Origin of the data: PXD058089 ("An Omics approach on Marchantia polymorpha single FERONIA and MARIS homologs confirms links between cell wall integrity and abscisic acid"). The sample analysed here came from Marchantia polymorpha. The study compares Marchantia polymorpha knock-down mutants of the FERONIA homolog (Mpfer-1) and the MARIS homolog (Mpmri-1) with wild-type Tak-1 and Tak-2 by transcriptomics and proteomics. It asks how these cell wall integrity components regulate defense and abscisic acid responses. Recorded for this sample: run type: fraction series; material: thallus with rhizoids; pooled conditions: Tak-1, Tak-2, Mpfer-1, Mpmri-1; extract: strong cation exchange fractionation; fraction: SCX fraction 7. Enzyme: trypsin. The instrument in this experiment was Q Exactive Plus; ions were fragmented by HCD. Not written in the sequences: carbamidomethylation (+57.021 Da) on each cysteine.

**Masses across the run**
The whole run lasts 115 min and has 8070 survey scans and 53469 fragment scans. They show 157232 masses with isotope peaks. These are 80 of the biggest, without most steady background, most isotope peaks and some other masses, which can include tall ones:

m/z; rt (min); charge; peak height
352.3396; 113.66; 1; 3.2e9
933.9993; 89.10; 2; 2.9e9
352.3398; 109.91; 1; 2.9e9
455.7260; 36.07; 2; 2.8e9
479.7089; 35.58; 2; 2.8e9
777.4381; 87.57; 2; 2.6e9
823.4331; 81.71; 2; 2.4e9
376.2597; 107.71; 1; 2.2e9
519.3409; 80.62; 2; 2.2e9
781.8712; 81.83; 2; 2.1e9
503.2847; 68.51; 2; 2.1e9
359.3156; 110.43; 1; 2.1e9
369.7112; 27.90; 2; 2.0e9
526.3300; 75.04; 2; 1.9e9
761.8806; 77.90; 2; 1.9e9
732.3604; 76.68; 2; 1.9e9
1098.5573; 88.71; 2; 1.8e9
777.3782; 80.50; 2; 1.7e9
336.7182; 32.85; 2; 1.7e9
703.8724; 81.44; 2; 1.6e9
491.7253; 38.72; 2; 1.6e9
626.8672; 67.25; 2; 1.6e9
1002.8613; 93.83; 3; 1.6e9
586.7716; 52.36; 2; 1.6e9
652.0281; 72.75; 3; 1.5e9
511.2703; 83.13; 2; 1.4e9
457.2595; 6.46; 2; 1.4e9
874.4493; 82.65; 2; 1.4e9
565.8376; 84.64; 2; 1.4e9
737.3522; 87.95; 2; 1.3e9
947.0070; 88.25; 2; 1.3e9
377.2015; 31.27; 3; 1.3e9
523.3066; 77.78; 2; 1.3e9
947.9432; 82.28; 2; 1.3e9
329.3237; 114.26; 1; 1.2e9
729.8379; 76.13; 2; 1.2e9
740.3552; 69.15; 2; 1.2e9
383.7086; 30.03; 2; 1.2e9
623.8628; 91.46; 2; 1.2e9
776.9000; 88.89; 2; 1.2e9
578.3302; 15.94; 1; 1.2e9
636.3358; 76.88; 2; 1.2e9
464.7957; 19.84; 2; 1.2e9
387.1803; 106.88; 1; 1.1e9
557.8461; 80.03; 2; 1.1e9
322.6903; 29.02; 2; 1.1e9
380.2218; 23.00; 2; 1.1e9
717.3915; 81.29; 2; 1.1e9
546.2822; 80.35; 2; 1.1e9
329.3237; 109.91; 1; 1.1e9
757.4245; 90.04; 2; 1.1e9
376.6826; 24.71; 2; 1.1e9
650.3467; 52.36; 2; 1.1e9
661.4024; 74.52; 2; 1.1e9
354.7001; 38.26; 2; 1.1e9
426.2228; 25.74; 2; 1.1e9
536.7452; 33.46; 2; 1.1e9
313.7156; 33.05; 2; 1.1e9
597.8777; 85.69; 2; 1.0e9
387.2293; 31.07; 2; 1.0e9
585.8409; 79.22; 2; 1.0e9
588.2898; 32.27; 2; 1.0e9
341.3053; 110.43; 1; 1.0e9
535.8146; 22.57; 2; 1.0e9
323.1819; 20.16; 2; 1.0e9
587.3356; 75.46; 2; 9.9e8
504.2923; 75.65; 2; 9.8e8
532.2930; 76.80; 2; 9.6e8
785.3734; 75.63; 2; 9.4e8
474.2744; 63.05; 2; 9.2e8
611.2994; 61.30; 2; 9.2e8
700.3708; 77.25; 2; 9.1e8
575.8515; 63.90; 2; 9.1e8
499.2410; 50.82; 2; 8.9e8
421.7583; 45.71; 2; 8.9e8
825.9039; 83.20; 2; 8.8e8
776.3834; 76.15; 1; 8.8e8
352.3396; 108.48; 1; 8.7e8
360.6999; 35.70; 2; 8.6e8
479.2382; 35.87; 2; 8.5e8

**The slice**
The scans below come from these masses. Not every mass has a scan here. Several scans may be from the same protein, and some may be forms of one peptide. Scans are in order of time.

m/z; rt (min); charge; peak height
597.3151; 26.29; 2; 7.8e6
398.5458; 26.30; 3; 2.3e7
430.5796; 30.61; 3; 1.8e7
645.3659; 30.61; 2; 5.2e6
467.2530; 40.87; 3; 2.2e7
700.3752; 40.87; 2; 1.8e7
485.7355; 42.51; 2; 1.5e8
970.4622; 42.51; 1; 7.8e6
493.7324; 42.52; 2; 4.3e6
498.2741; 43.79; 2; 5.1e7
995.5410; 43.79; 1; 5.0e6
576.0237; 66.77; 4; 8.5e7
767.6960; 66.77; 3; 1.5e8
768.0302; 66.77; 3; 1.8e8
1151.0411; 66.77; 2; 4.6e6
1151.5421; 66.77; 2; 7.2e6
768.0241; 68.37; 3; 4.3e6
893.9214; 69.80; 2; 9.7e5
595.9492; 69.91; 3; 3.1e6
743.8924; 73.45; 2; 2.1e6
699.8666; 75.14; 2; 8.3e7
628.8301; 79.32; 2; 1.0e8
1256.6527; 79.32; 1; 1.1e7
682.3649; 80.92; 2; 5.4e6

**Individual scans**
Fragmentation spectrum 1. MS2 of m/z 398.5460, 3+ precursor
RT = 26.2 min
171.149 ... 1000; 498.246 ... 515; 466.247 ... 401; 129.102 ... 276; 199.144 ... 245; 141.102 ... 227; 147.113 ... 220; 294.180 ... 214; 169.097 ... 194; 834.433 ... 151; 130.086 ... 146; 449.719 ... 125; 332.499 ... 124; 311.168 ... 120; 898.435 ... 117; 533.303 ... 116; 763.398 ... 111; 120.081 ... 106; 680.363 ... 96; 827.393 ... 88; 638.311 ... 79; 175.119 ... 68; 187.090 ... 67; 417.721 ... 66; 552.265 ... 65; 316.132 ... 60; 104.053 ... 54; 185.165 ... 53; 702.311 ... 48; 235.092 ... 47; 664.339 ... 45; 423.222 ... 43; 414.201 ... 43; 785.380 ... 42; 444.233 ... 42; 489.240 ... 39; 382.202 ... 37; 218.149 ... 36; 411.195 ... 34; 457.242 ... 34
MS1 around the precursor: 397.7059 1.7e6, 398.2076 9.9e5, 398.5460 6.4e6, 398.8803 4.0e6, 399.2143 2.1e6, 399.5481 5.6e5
Peptide candidates:
1. VVPAM(ox)KEEFK (99%)
Explained peaks:
M immonium 104.053
F immonium 120.081
y1-H2O 129.102
y1-NH3 130.086
int. PA-CO 141.102
y1 147.113
int. PA 169.097
a2 171.149
b2 199.144
y2 294.180
int. PAM(ox) 316.132
y8+++ 332.499
y6-CH4SO++ 382.202
y6++ 414.201
y7-CH4SO++ 417.721
y3 423.222
y7++ 449.719
y8-CH4SO++ 466.247
y8-H2O++ 489.240
y8++ 498.246
y4 552.265
y5 680.363
int. PAM(ox)KEE 702.311
y6-CH4SO 763.398
y6 827.393
y7-CH4SO 834.433
y7 898.435

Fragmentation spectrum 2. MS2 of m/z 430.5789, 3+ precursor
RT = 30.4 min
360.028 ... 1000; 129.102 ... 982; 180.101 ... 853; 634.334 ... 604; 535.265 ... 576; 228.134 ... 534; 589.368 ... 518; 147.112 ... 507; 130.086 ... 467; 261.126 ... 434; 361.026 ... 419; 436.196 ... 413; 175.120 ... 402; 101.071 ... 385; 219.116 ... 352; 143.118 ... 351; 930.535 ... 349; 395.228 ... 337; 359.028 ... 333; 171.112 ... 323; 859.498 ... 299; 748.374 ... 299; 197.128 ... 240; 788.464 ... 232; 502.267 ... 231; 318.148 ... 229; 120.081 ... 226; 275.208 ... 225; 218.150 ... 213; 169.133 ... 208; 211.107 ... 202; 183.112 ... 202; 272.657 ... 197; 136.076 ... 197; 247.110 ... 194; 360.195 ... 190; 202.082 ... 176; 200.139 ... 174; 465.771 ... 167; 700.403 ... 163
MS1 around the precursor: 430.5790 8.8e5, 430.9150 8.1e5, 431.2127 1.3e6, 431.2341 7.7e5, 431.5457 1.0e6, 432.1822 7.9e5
Peptide candidates:
1. IM(ox)VAAAQSNLKK (99%)
Explained peaks:
Q immonium 101.071
y1-H2O 129.102
y1-NH3 130.086
y1 147.112
b2-CH4SO 197.128
b2 261.126
y2 275.208
int. M(ox)VA 318.148
b3 360.195
y9++ 465.771
b5 502.267
y5 589.368
y6-NH3 700.403
y7 788.464
y8 859.498
y9 930.535

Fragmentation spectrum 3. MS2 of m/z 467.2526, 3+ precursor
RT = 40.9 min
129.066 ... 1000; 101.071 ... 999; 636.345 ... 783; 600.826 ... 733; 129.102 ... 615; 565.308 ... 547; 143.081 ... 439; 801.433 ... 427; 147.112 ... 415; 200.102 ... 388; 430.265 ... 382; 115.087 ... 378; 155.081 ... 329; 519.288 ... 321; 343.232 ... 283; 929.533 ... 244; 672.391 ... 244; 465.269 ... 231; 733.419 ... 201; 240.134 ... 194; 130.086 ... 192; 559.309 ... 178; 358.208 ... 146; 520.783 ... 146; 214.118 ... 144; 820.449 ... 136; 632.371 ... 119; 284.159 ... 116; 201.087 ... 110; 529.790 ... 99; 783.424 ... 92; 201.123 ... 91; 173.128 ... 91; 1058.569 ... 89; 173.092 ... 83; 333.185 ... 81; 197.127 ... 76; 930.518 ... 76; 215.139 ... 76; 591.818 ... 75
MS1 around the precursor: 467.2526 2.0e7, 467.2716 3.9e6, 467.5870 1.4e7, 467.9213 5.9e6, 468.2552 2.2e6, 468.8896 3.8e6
Peptide candidates:
1. GAAAAEKELESPVK (99%)
Explained peaks:
a2 101.071
int. AA-CO 115.087
b2 129.066
y1-H2O 129.102
y1-NH3 130.086
int. AA 143.081
y1 147.112
int. AE-CO 173.092
int. PV 197.127
b3 200.102
int. AE 201.087
int. AAA 214.118
int. SPV 284.159
y3 343.232
y4 430.265
y8++ 465.269
y9-H2O++ 520.783
y9++ 529.790
y5 559.309
y10++ 565.308
y11-H2O++ 591.818
y11++ 600.826
y12++ 636.345
y6 672.391
y7-H2O 783.424
y7 801.433
y8 929.533
y9 1058.569

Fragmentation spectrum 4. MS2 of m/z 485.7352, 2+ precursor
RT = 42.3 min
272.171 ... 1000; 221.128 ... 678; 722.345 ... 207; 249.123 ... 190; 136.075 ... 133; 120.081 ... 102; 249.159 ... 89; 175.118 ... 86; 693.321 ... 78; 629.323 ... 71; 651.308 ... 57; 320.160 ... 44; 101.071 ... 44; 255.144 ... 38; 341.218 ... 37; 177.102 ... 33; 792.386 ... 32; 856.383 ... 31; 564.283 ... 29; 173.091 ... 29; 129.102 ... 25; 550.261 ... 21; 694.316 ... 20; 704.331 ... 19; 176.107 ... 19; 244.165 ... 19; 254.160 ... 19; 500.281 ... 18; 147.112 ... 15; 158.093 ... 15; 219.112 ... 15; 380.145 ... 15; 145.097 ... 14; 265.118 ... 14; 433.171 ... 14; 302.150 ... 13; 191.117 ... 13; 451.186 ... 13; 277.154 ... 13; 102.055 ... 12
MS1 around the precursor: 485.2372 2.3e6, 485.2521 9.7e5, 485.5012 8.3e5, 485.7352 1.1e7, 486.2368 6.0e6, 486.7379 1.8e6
Peptide candidates:
1. TFATYDPR (99%)
Explained peaks:
F immonium 120.081
Y immonium 136.075
int. AT-CO 145.097
y1-NH3 158.093
int. AT 173.091
y1 175.118
int. FA-CO 191.117
int. FA 219.112
a2 221.128
b2 249.123
y2-H2O 254.160
y2-NH3 255.144
int. TY 265.118
y2 272.171
b3-H2O 302.150
b3 320.160
int. TYD 380.145
y4 550.261
y5 651.308
y6-H2O 704.331
y6 722.345

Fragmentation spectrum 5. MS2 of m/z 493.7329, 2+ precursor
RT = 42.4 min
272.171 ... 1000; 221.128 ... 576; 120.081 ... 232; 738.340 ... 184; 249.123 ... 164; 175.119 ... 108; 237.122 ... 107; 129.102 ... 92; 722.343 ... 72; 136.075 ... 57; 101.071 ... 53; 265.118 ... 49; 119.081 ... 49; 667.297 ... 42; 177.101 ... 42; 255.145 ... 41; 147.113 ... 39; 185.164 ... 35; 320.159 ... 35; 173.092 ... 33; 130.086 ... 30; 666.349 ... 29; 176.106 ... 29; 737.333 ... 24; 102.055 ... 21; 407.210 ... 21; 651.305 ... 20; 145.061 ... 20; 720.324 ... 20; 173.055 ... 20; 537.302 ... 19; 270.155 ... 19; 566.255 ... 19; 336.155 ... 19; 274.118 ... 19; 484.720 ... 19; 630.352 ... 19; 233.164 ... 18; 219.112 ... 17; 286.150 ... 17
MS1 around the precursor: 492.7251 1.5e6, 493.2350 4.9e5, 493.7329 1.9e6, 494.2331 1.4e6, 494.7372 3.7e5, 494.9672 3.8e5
Peptide candidates: unknown

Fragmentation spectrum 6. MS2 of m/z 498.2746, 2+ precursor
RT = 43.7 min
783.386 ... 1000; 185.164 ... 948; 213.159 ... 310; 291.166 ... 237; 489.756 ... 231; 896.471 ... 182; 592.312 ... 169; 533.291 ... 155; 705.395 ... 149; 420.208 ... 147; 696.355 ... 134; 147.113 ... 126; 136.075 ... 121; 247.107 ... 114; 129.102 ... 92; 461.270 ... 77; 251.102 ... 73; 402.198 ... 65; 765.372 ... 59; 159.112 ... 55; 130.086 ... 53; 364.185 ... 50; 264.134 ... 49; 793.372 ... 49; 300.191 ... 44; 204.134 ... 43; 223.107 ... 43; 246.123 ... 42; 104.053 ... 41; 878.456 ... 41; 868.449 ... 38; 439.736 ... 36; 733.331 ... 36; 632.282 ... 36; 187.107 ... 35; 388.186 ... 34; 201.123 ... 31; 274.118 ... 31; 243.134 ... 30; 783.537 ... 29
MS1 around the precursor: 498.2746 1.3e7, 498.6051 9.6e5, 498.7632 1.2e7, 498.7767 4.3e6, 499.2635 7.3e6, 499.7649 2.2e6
Peptide candidates:
1. VLSYIESGK (99%)
Explained peaks:
y1-H2O 129.102
y1-NH3 130.086
Y immonium 136.075
y1 147.113
a2 185.164
y2-NH3 187.107
int. LS 201.123
y2 204.134
b2 213.159
int. SY-CO 223.107
int. IE 243.134
int. SY 251.102
y3 291.166
b3 300.191
int. LSY 364.185
y4-H2O 402.198
y4 420.208
y8-H2O++ 439.736
p-NH3++ 489.756
y5 533.291
y6 696.355
y7-H2O 765.372
y7 783.386
y8-H2O 878.456
y8 896.471

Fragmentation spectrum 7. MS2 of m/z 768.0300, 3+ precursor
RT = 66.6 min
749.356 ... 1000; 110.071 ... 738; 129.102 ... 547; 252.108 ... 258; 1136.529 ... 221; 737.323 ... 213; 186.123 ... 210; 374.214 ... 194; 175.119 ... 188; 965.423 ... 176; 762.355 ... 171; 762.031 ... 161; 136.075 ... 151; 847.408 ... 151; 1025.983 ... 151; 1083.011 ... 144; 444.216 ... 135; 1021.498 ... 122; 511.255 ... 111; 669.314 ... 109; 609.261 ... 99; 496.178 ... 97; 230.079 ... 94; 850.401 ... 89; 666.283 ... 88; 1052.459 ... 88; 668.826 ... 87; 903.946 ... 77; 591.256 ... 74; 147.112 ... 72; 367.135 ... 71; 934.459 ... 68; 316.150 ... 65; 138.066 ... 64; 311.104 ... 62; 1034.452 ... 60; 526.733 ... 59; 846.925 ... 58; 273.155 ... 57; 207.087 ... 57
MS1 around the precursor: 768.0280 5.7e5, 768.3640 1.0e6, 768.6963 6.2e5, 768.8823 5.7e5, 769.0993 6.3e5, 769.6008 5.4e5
Peptide candidates:
1. HNDELGALDSIDSGKPYDQAR isolated at M+1 (99%)
Explained peaks:
H immonium 110.071
Y immonium 136.075
y1 175.119
int. GK 186.123
b2 252.108
int. SGK 273.155
int. LDS 316.150
b3 367.135
y3 374.214
b4 496.178
y9++ 511.255
b10++ 526.733
b5-H2O 591.256
b5 609.261
b6 666.283
y12++ 668.826
b7 737.323
y6 749.356
b8 850.401
b9 965.423
y9 1021.498
b10-H2O 1034.452
b10 1052.459
y10 1136.529

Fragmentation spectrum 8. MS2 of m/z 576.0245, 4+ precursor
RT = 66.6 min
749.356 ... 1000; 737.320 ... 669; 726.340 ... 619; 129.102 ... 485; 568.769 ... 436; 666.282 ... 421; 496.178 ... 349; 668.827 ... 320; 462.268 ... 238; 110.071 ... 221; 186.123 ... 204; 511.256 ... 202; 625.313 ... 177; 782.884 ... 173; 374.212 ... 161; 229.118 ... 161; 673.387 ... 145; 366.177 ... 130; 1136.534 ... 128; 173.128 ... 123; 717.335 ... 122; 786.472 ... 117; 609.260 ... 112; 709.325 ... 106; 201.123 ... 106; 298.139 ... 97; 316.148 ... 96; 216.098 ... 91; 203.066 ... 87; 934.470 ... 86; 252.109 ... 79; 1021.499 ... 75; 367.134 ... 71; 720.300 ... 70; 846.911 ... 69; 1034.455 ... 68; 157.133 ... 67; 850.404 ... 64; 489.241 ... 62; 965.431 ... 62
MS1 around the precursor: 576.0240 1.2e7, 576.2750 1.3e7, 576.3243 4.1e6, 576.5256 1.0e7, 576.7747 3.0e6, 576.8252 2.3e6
Peptide candidates:
1. HNDELGALDSIDSGKPYDQAR (99%)
Explained peaks:
H immonium 110.071
int. SI-CO 173.128
int. GK 186.123
int. SI 201.123
int. DS 203.066
int. LD 229.118
b2 252.109
int. LDS-H2O 298.139
int. LDS 316.148
y6-H2O++ 366.177
b3 367.134
y3 374.212
y4 489.241
b4 496.178
y9++ 511.256
y10++ 568.769
b5 609.260
y11++ 625.313
b6 666.282
y12++ 668.827
a7 709.325
y13-H2O++ 717.335
b7-NH3 720.300
y13++ 726.340
b7 737.320
y6 749.356
y14++ 782.884
y16++ 846.911
b8 850.404
y8 934.470
b9 965.431
y9 1021.499
b10-H2O 1034.455
y10 1136.534

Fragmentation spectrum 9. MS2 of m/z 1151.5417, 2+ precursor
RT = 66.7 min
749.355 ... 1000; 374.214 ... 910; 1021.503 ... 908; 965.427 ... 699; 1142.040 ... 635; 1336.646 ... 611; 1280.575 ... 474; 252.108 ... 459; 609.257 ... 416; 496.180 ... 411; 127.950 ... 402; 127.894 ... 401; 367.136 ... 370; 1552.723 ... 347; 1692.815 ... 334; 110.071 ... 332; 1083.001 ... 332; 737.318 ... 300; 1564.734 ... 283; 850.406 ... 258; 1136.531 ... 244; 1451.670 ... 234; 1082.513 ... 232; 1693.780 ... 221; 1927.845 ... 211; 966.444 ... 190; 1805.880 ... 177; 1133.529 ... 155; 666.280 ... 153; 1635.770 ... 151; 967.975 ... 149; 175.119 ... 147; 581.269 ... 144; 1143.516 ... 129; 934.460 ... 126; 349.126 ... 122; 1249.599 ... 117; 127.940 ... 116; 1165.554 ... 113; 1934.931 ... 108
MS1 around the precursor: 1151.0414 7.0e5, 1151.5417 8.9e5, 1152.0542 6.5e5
Peptide candidates:
1. HNDELGALDSIDSGKPYDQAR isolated at M+1 (99%)
Explained peaks:
H immonium 110.071
y1 175.119
b2 252.108
b3-H2O 349.126
b3 367.136
y3 374.214
b4 496.180
a5 581.269
b5 609.257
b6 666.280
b7 737.318
y6 749.355
b8 850.406
y8 934.460
b9 965.427
y18++ 967.975
y9 1021.503
y20++ 1082.513
y10 1136.531
p-H2O++ 1142.040
b11 1165.554
y11 1249.599
b12 1280.575
y12 1336.646
y13 1451.670
b15 1552.723
y14 1564.734
y15 1635.770
y16 1692.815
y17 1805.880
b18 1927.845
y18 1934.931

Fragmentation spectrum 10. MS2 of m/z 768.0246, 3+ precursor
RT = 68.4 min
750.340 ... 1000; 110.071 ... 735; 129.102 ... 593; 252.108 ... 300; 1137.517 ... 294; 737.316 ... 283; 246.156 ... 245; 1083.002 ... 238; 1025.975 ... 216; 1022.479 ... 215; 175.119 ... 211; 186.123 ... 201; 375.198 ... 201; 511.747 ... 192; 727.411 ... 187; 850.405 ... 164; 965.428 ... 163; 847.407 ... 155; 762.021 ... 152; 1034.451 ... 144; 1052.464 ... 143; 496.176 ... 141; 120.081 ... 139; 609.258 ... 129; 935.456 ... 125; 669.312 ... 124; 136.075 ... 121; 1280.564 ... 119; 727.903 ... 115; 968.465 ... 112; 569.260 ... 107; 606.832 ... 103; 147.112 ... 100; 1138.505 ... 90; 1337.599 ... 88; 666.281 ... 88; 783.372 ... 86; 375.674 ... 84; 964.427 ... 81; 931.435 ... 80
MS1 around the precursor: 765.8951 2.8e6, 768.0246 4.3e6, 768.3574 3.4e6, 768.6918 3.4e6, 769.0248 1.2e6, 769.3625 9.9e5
Relative to scan 8, the neutral mass is about 0.98 Da heavier. The peaks in common include scan 8's b2, b4, b5, b6, b7, b8 and b9. Shifted by that mass, divided by the ion's charge: that scan's y3 to 375.198, y6 to 750.340, y8 to 935.456, y9 to 1022.479, y9++ to 511.747.
Peptide candidates:
1. HNDELGALDSIDSGKPYDQ(deam)AR (99%)
Explained peaks:
H immonium 110.071
Y immonium 136.075
y1 175.119
int. GK 186.123
y2 246.156
b2 252.108
y3 375.198
y6++ 375.674
b4 496.176
y9++ 511.747
y10++ 569.260
b5 609.258
b6 666.281
y12++ 669.312
b7 737.316
y6 750.340
p-H2O+++ 762.021
y14++ 783.372
y16++ 847.407
b8 850.405
y8 935.456
b18++ 964.427
b9 965.428
y18++ 968.465
y9 1022.479
y19++ 1025.975
b10-H2O 1034.451
b10 1052.464
y20++ 1083.002
y10 1137.517
b12 1280.564

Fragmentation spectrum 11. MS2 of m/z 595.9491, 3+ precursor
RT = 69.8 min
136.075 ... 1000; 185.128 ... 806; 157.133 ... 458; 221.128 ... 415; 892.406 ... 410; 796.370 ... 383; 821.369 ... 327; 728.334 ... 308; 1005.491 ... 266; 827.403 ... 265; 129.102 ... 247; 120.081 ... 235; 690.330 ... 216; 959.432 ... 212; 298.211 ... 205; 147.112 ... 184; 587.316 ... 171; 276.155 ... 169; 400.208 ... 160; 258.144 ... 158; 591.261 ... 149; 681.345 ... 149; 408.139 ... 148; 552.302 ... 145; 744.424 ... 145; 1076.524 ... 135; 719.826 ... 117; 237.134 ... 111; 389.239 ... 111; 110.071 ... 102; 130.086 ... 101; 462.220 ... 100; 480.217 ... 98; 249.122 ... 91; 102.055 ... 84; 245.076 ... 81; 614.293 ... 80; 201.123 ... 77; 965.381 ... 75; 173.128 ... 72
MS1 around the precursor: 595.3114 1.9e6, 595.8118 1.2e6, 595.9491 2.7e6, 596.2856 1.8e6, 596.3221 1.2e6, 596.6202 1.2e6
Peptide candidates:
1. TFVHENVYDEYLEK (99%)
Explained peaks:
E immonium 102.055
H immonium 110.071
F immonium 120.081
y1-H2O 129.102
y1-NH3 130.086
Y immonium 136.075
y1 147.112
a2 221.128
int. VH 237.134
int. DE 245.076
b2 249.122
y2-H2O 258.144
y2 276.155
y3 389.239
int. YDE 408.139
y7++ 480.217
y4 552.302
b5 614.293
y5 681.345
y11++ 719.826
b6 728.334
y6 796.370
b7 827.403
y7 959.432
Probably mixed in: IALAMVEDAEK [z=2] - b2 185.128, b3 298.211, y4 462.220, y5 591.261, y6 690.330, y7 821.369, y8 892.406, y9 1005.491, y10 1076.524

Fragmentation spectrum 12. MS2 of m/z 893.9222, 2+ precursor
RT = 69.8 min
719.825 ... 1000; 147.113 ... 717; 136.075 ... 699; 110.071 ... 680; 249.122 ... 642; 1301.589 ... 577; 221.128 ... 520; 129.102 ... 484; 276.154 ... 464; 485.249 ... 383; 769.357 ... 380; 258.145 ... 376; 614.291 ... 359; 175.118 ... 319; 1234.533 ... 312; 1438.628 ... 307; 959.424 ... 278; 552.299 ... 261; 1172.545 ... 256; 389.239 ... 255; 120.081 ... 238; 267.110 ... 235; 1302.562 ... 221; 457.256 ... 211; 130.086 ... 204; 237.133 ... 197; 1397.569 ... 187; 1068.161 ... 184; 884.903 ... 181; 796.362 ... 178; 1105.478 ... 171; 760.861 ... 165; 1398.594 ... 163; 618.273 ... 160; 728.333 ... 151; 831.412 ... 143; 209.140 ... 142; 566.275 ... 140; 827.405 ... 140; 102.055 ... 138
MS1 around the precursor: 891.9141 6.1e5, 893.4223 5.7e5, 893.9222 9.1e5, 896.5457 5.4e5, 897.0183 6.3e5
Peptide candidates:
1. TFVHENVYDEYLEK isolated at M+1 (99%)
Explained peaks:
E immonium 102.055
H immonium 110.071
F immonium 120.081
y1-H2O 129.102
y1-NH3 130.086
Y immonium 136.075
y1 147.113
int. VH-CO 209.140
a2 221.128
int. VH 237.133
b2 249.122
y2-H2O 258.145
int. HE 267.110
y2 276.154
y3 389.239
a4 457.256
b4 485.249
y4 552.299
b5 614.291
y11++ 719.825
b6 728.333
y12++ 769.357
y6 796.362
b7 827.405
p-NH3++ 884.903
y7 959.424
b9 1105.478
y9 1172.545
b10 1234.533
y10 1301.589
y11 1438.628

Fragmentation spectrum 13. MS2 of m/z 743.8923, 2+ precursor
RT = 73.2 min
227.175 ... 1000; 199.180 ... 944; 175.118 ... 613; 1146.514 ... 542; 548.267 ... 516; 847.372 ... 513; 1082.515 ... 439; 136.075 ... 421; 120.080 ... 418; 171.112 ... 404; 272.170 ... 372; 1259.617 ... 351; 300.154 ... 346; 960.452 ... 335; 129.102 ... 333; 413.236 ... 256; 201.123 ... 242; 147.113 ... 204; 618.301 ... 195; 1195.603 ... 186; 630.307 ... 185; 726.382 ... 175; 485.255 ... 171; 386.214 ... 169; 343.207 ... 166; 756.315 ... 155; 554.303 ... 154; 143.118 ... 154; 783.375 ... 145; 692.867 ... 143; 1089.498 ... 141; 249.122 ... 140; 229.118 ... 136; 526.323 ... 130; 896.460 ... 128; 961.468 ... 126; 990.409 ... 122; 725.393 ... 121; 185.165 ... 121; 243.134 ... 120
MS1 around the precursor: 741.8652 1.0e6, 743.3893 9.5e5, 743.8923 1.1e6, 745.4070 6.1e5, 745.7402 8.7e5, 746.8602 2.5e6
Peptide candidates:
1. LLLGELNDQM(ox)APR isolated at M+1 (99%)
Explained peaks:
int. LG-CO 143.118
int. LG 171.112
y1 175.118
a2 199.180
b2 227.175
int. EL 243.134
y2 272.170
int. LGE 300.154
y3 343.207
int. LLGE 413.236
b5 526.323
y5-CH4SO 554.303
y5 618.301
y11++ 630.307
y7-CH4SO 783.375
y7 847.372
y8-CH4SO 896.460
y8 960.452
y10-CH4SO 1082.515
y9 1089.498
y10 1146.514
y11-CH4SO 1195.603
y11 1259.617

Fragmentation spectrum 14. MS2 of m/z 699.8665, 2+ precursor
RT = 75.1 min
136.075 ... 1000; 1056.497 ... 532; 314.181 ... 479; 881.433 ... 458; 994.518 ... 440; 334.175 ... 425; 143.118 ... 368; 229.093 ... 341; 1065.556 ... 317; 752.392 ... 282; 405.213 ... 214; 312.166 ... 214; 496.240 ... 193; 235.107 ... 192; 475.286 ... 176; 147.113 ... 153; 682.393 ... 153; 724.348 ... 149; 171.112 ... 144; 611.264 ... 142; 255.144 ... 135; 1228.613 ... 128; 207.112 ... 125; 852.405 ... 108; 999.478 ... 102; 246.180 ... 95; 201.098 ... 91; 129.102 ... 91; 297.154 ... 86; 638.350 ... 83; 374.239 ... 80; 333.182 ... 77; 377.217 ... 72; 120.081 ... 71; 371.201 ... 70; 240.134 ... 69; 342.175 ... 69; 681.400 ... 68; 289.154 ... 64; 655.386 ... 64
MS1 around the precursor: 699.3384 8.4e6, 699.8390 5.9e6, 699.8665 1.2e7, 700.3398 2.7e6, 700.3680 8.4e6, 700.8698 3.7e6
Peptide candidates:
1. GIYALENYTQVK (99%)
Explained peaks:
y1-H2O 129.102
Y immonium 136.075
a2 143.118
y1 147.113
b2 171.112
int. YA-CO 207.112
int. YA 235.107
y2 246.180
b3 334.175
y3 374.239
a4 377.217
b4 405.213
y4 475.286
y5 638.350
y6 752.392
y7 881.433
y8 994.518
y9 1065.556
y10 1228.613

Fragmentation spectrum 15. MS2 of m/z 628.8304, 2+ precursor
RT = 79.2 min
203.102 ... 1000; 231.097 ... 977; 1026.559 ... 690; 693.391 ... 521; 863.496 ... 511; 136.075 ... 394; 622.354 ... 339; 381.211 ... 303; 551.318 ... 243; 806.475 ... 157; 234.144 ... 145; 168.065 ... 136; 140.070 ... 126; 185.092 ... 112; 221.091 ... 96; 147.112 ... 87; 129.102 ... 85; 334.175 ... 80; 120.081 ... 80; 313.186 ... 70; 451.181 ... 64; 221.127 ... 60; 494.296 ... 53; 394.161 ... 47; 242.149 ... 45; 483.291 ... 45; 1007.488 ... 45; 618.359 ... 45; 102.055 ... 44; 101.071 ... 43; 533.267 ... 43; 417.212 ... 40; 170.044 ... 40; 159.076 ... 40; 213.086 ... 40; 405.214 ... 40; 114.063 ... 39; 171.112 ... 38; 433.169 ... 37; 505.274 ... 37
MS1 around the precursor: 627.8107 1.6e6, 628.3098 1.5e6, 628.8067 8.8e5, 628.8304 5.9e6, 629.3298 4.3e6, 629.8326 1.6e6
Peptide candidates:
1. TEYGLAAGIFSK (99%)
Explained peaks:
E immonium 102.055
F immonium 120.081
y1-H2O 129.102
Y immonium 136.075
y1 147.112
int. GL 171.112
a2 203.102
b2-H2O 213.086
int. YG 221.091
b2 231.097
y2 234.144
int. GLA 242.149
int. GLAA 313.186
int. YGL 334.175
y3 381.211
b3 394.161
int. YGLA 405.214
b4-H2O 433.169
b4 451.181
y4 494.296
y10-NH3++ 505.274
y5 551.318
y6 622.354
y7 693.391
y8 806.475
y9 863.496
y10 1026.559

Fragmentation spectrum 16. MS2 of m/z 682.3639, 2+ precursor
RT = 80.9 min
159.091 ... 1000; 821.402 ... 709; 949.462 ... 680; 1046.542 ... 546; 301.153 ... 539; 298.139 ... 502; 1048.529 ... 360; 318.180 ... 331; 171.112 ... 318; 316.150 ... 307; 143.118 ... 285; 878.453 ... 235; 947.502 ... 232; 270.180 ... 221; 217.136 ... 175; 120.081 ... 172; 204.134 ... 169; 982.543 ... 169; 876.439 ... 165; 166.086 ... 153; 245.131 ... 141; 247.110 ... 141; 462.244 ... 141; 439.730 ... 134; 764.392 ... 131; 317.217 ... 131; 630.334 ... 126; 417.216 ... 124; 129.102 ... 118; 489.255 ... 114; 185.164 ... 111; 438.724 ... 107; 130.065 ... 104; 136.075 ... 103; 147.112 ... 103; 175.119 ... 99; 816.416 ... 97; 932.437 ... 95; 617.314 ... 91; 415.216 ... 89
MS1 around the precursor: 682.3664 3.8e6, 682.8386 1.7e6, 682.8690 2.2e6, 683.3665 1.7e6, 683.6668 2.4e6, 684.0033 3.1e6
Peptide candidates:
1. AVVM(ox)PLHNPAWL (90%)
Explained peaks:
a2 143.118
W immonium 159.091
b2 171.112
b3 270.180
y2 318.180
b4 417.216
b8++ 439.730
int. PLHN 462.244
int. PLHNPA 630.334
b8 878.453
y8 947.502
b10-CH4SO 982.543
b10 1046.542
Probably mixed in: DSIVQGFQWGAR [z=2] - y1 175.119, b3 316.150, b4 415.216, y4 489.255, y5 617.314, y7 821.402, y8 949.462, y9 1048.529

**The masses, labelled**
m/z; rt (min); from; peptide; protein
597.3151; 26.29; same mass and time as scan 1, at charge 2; VVPAM(ox)KEEFK; Large ribosomal subunit protein uL5c (A0A176VLP2)
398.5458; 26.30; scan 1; VVPAM(ox)KEEFK; Large ribosomal subunit protein uL5c (A0A176VLP2)
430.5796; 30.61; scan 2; IM(ox)VAAAQSNLKK; Aldehyde dehydrogenase domain-containing protein (A0A176W9A7)
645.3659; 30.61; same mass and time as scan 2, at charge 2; IM(ox)VAAAQSNLKK; Aldehyde dehydrogenase domain-containing protein (A0A176W9A7)
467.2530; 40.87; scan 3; GAAAAEKELESPVK; Aldehyde dehydrogenase domain-containing protein (A0A176W9A7)
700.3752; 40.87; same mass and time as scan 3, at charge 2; GAAAAEKELESPVK; Aldehyde dehydrogenase domain-containing protein (A0A176W9A7)
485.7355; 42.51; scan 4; TFATYDPR; Aldehyde dehydrogenase domain-containing protein (A0A176W9A7)
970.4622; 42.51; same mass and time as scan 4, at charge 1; TFATYDPR; Aldehyde dehydrogenase domain-containing protein (A0A176W9A7)
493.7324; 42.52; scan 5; unknown; -
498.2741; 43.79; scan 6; VLSYIESGK; Aldehyde dehydrogenase domain-containing protein (A0A176W9A7)
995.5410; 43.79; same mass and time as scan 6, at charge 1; VLSYIESGK; Aldehyde dehydrogenase domain-containing protein (A0A176W9A7)
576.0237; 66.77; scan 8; HNDELGALDSIDSGKPYDQAR; Aldehyde dehydrogenase domain-containing protein (A0A176W9A7)
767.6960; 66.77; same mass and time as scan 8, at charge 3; HNDELGALDSIDSGKPYDQAR; Aldehyde dehydrogenase domain-containing protein (A0A176W9A7)
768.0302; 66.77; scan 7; HNDELGALDSIDSGKPYDQAR isolated at M+1; Aldehyde dehydrogenase domain-containing protein (A0A176W9A7)
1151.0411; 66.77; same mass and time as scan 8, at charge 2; HNDELGALDSIDSGKPYDQAR; Aldehyde dehydrogenase domain-containing protein (A0A176W9A7)
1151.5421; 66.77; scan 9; HNDELGALDSIDSGKPYDQAR isolated at M+1; Aldehyde dehydrogenase domain-containing protein (A0A176W9A7)
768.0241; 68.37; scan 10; HNDELGALDSIDSGKPYDQ(deam)AR; Aldehyde dehydrogenase domain-containing protein (A0A176W9A7)
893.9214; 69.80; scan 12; TFVHENVYDEYLEK isolated at M+1; Aldehyde dehydrogenase domain-containing protein (A0A176W9A7)
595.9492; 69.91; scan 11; TFVHENVYDEYLEK; Aldehyde dehydrogenase domain-containing protein (A0A176W9A7)
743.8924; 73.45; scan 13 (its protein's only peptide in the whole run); LLLGELNDQM(ox)APR isolated at M+1; GPN-loop GTPase 3 (A0A176VHV9) (rests on one peptide)
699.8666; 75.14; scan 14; GIYALENYTQVK; Aldehyde dehydrogenase domain-containing protein (A0A176W9A7)
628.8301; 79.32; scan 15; TEYGLAAGIFSK; Aldehyde dehydrogenase domain-containing protein (A0A176W9A7)
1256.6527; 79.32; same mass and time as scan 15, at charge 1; TEYGLAAGIFSK; Aldehyde dehydrogenase domain-containing protein (A0A176W9A7)
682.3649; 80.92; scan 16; AVVM(ox)PLHNPAWL; Aldehyde dehydrogenase domain-containing protein (A0A176W9A7)

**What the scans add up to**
- Scans 2, 3, 4, 6, 7, 8, 9, 10, 11, 12, 14, 15 and 16: 9 peptides of Aldehyde dehydrogenase domain-containing protein (AXG93_3825s1230, A0A176W9A7). These scans cover residues 53-66, 90-97, 151-171, 306-317, 361-374, 406-414, 476-487 and 531-554 of its 554 residues.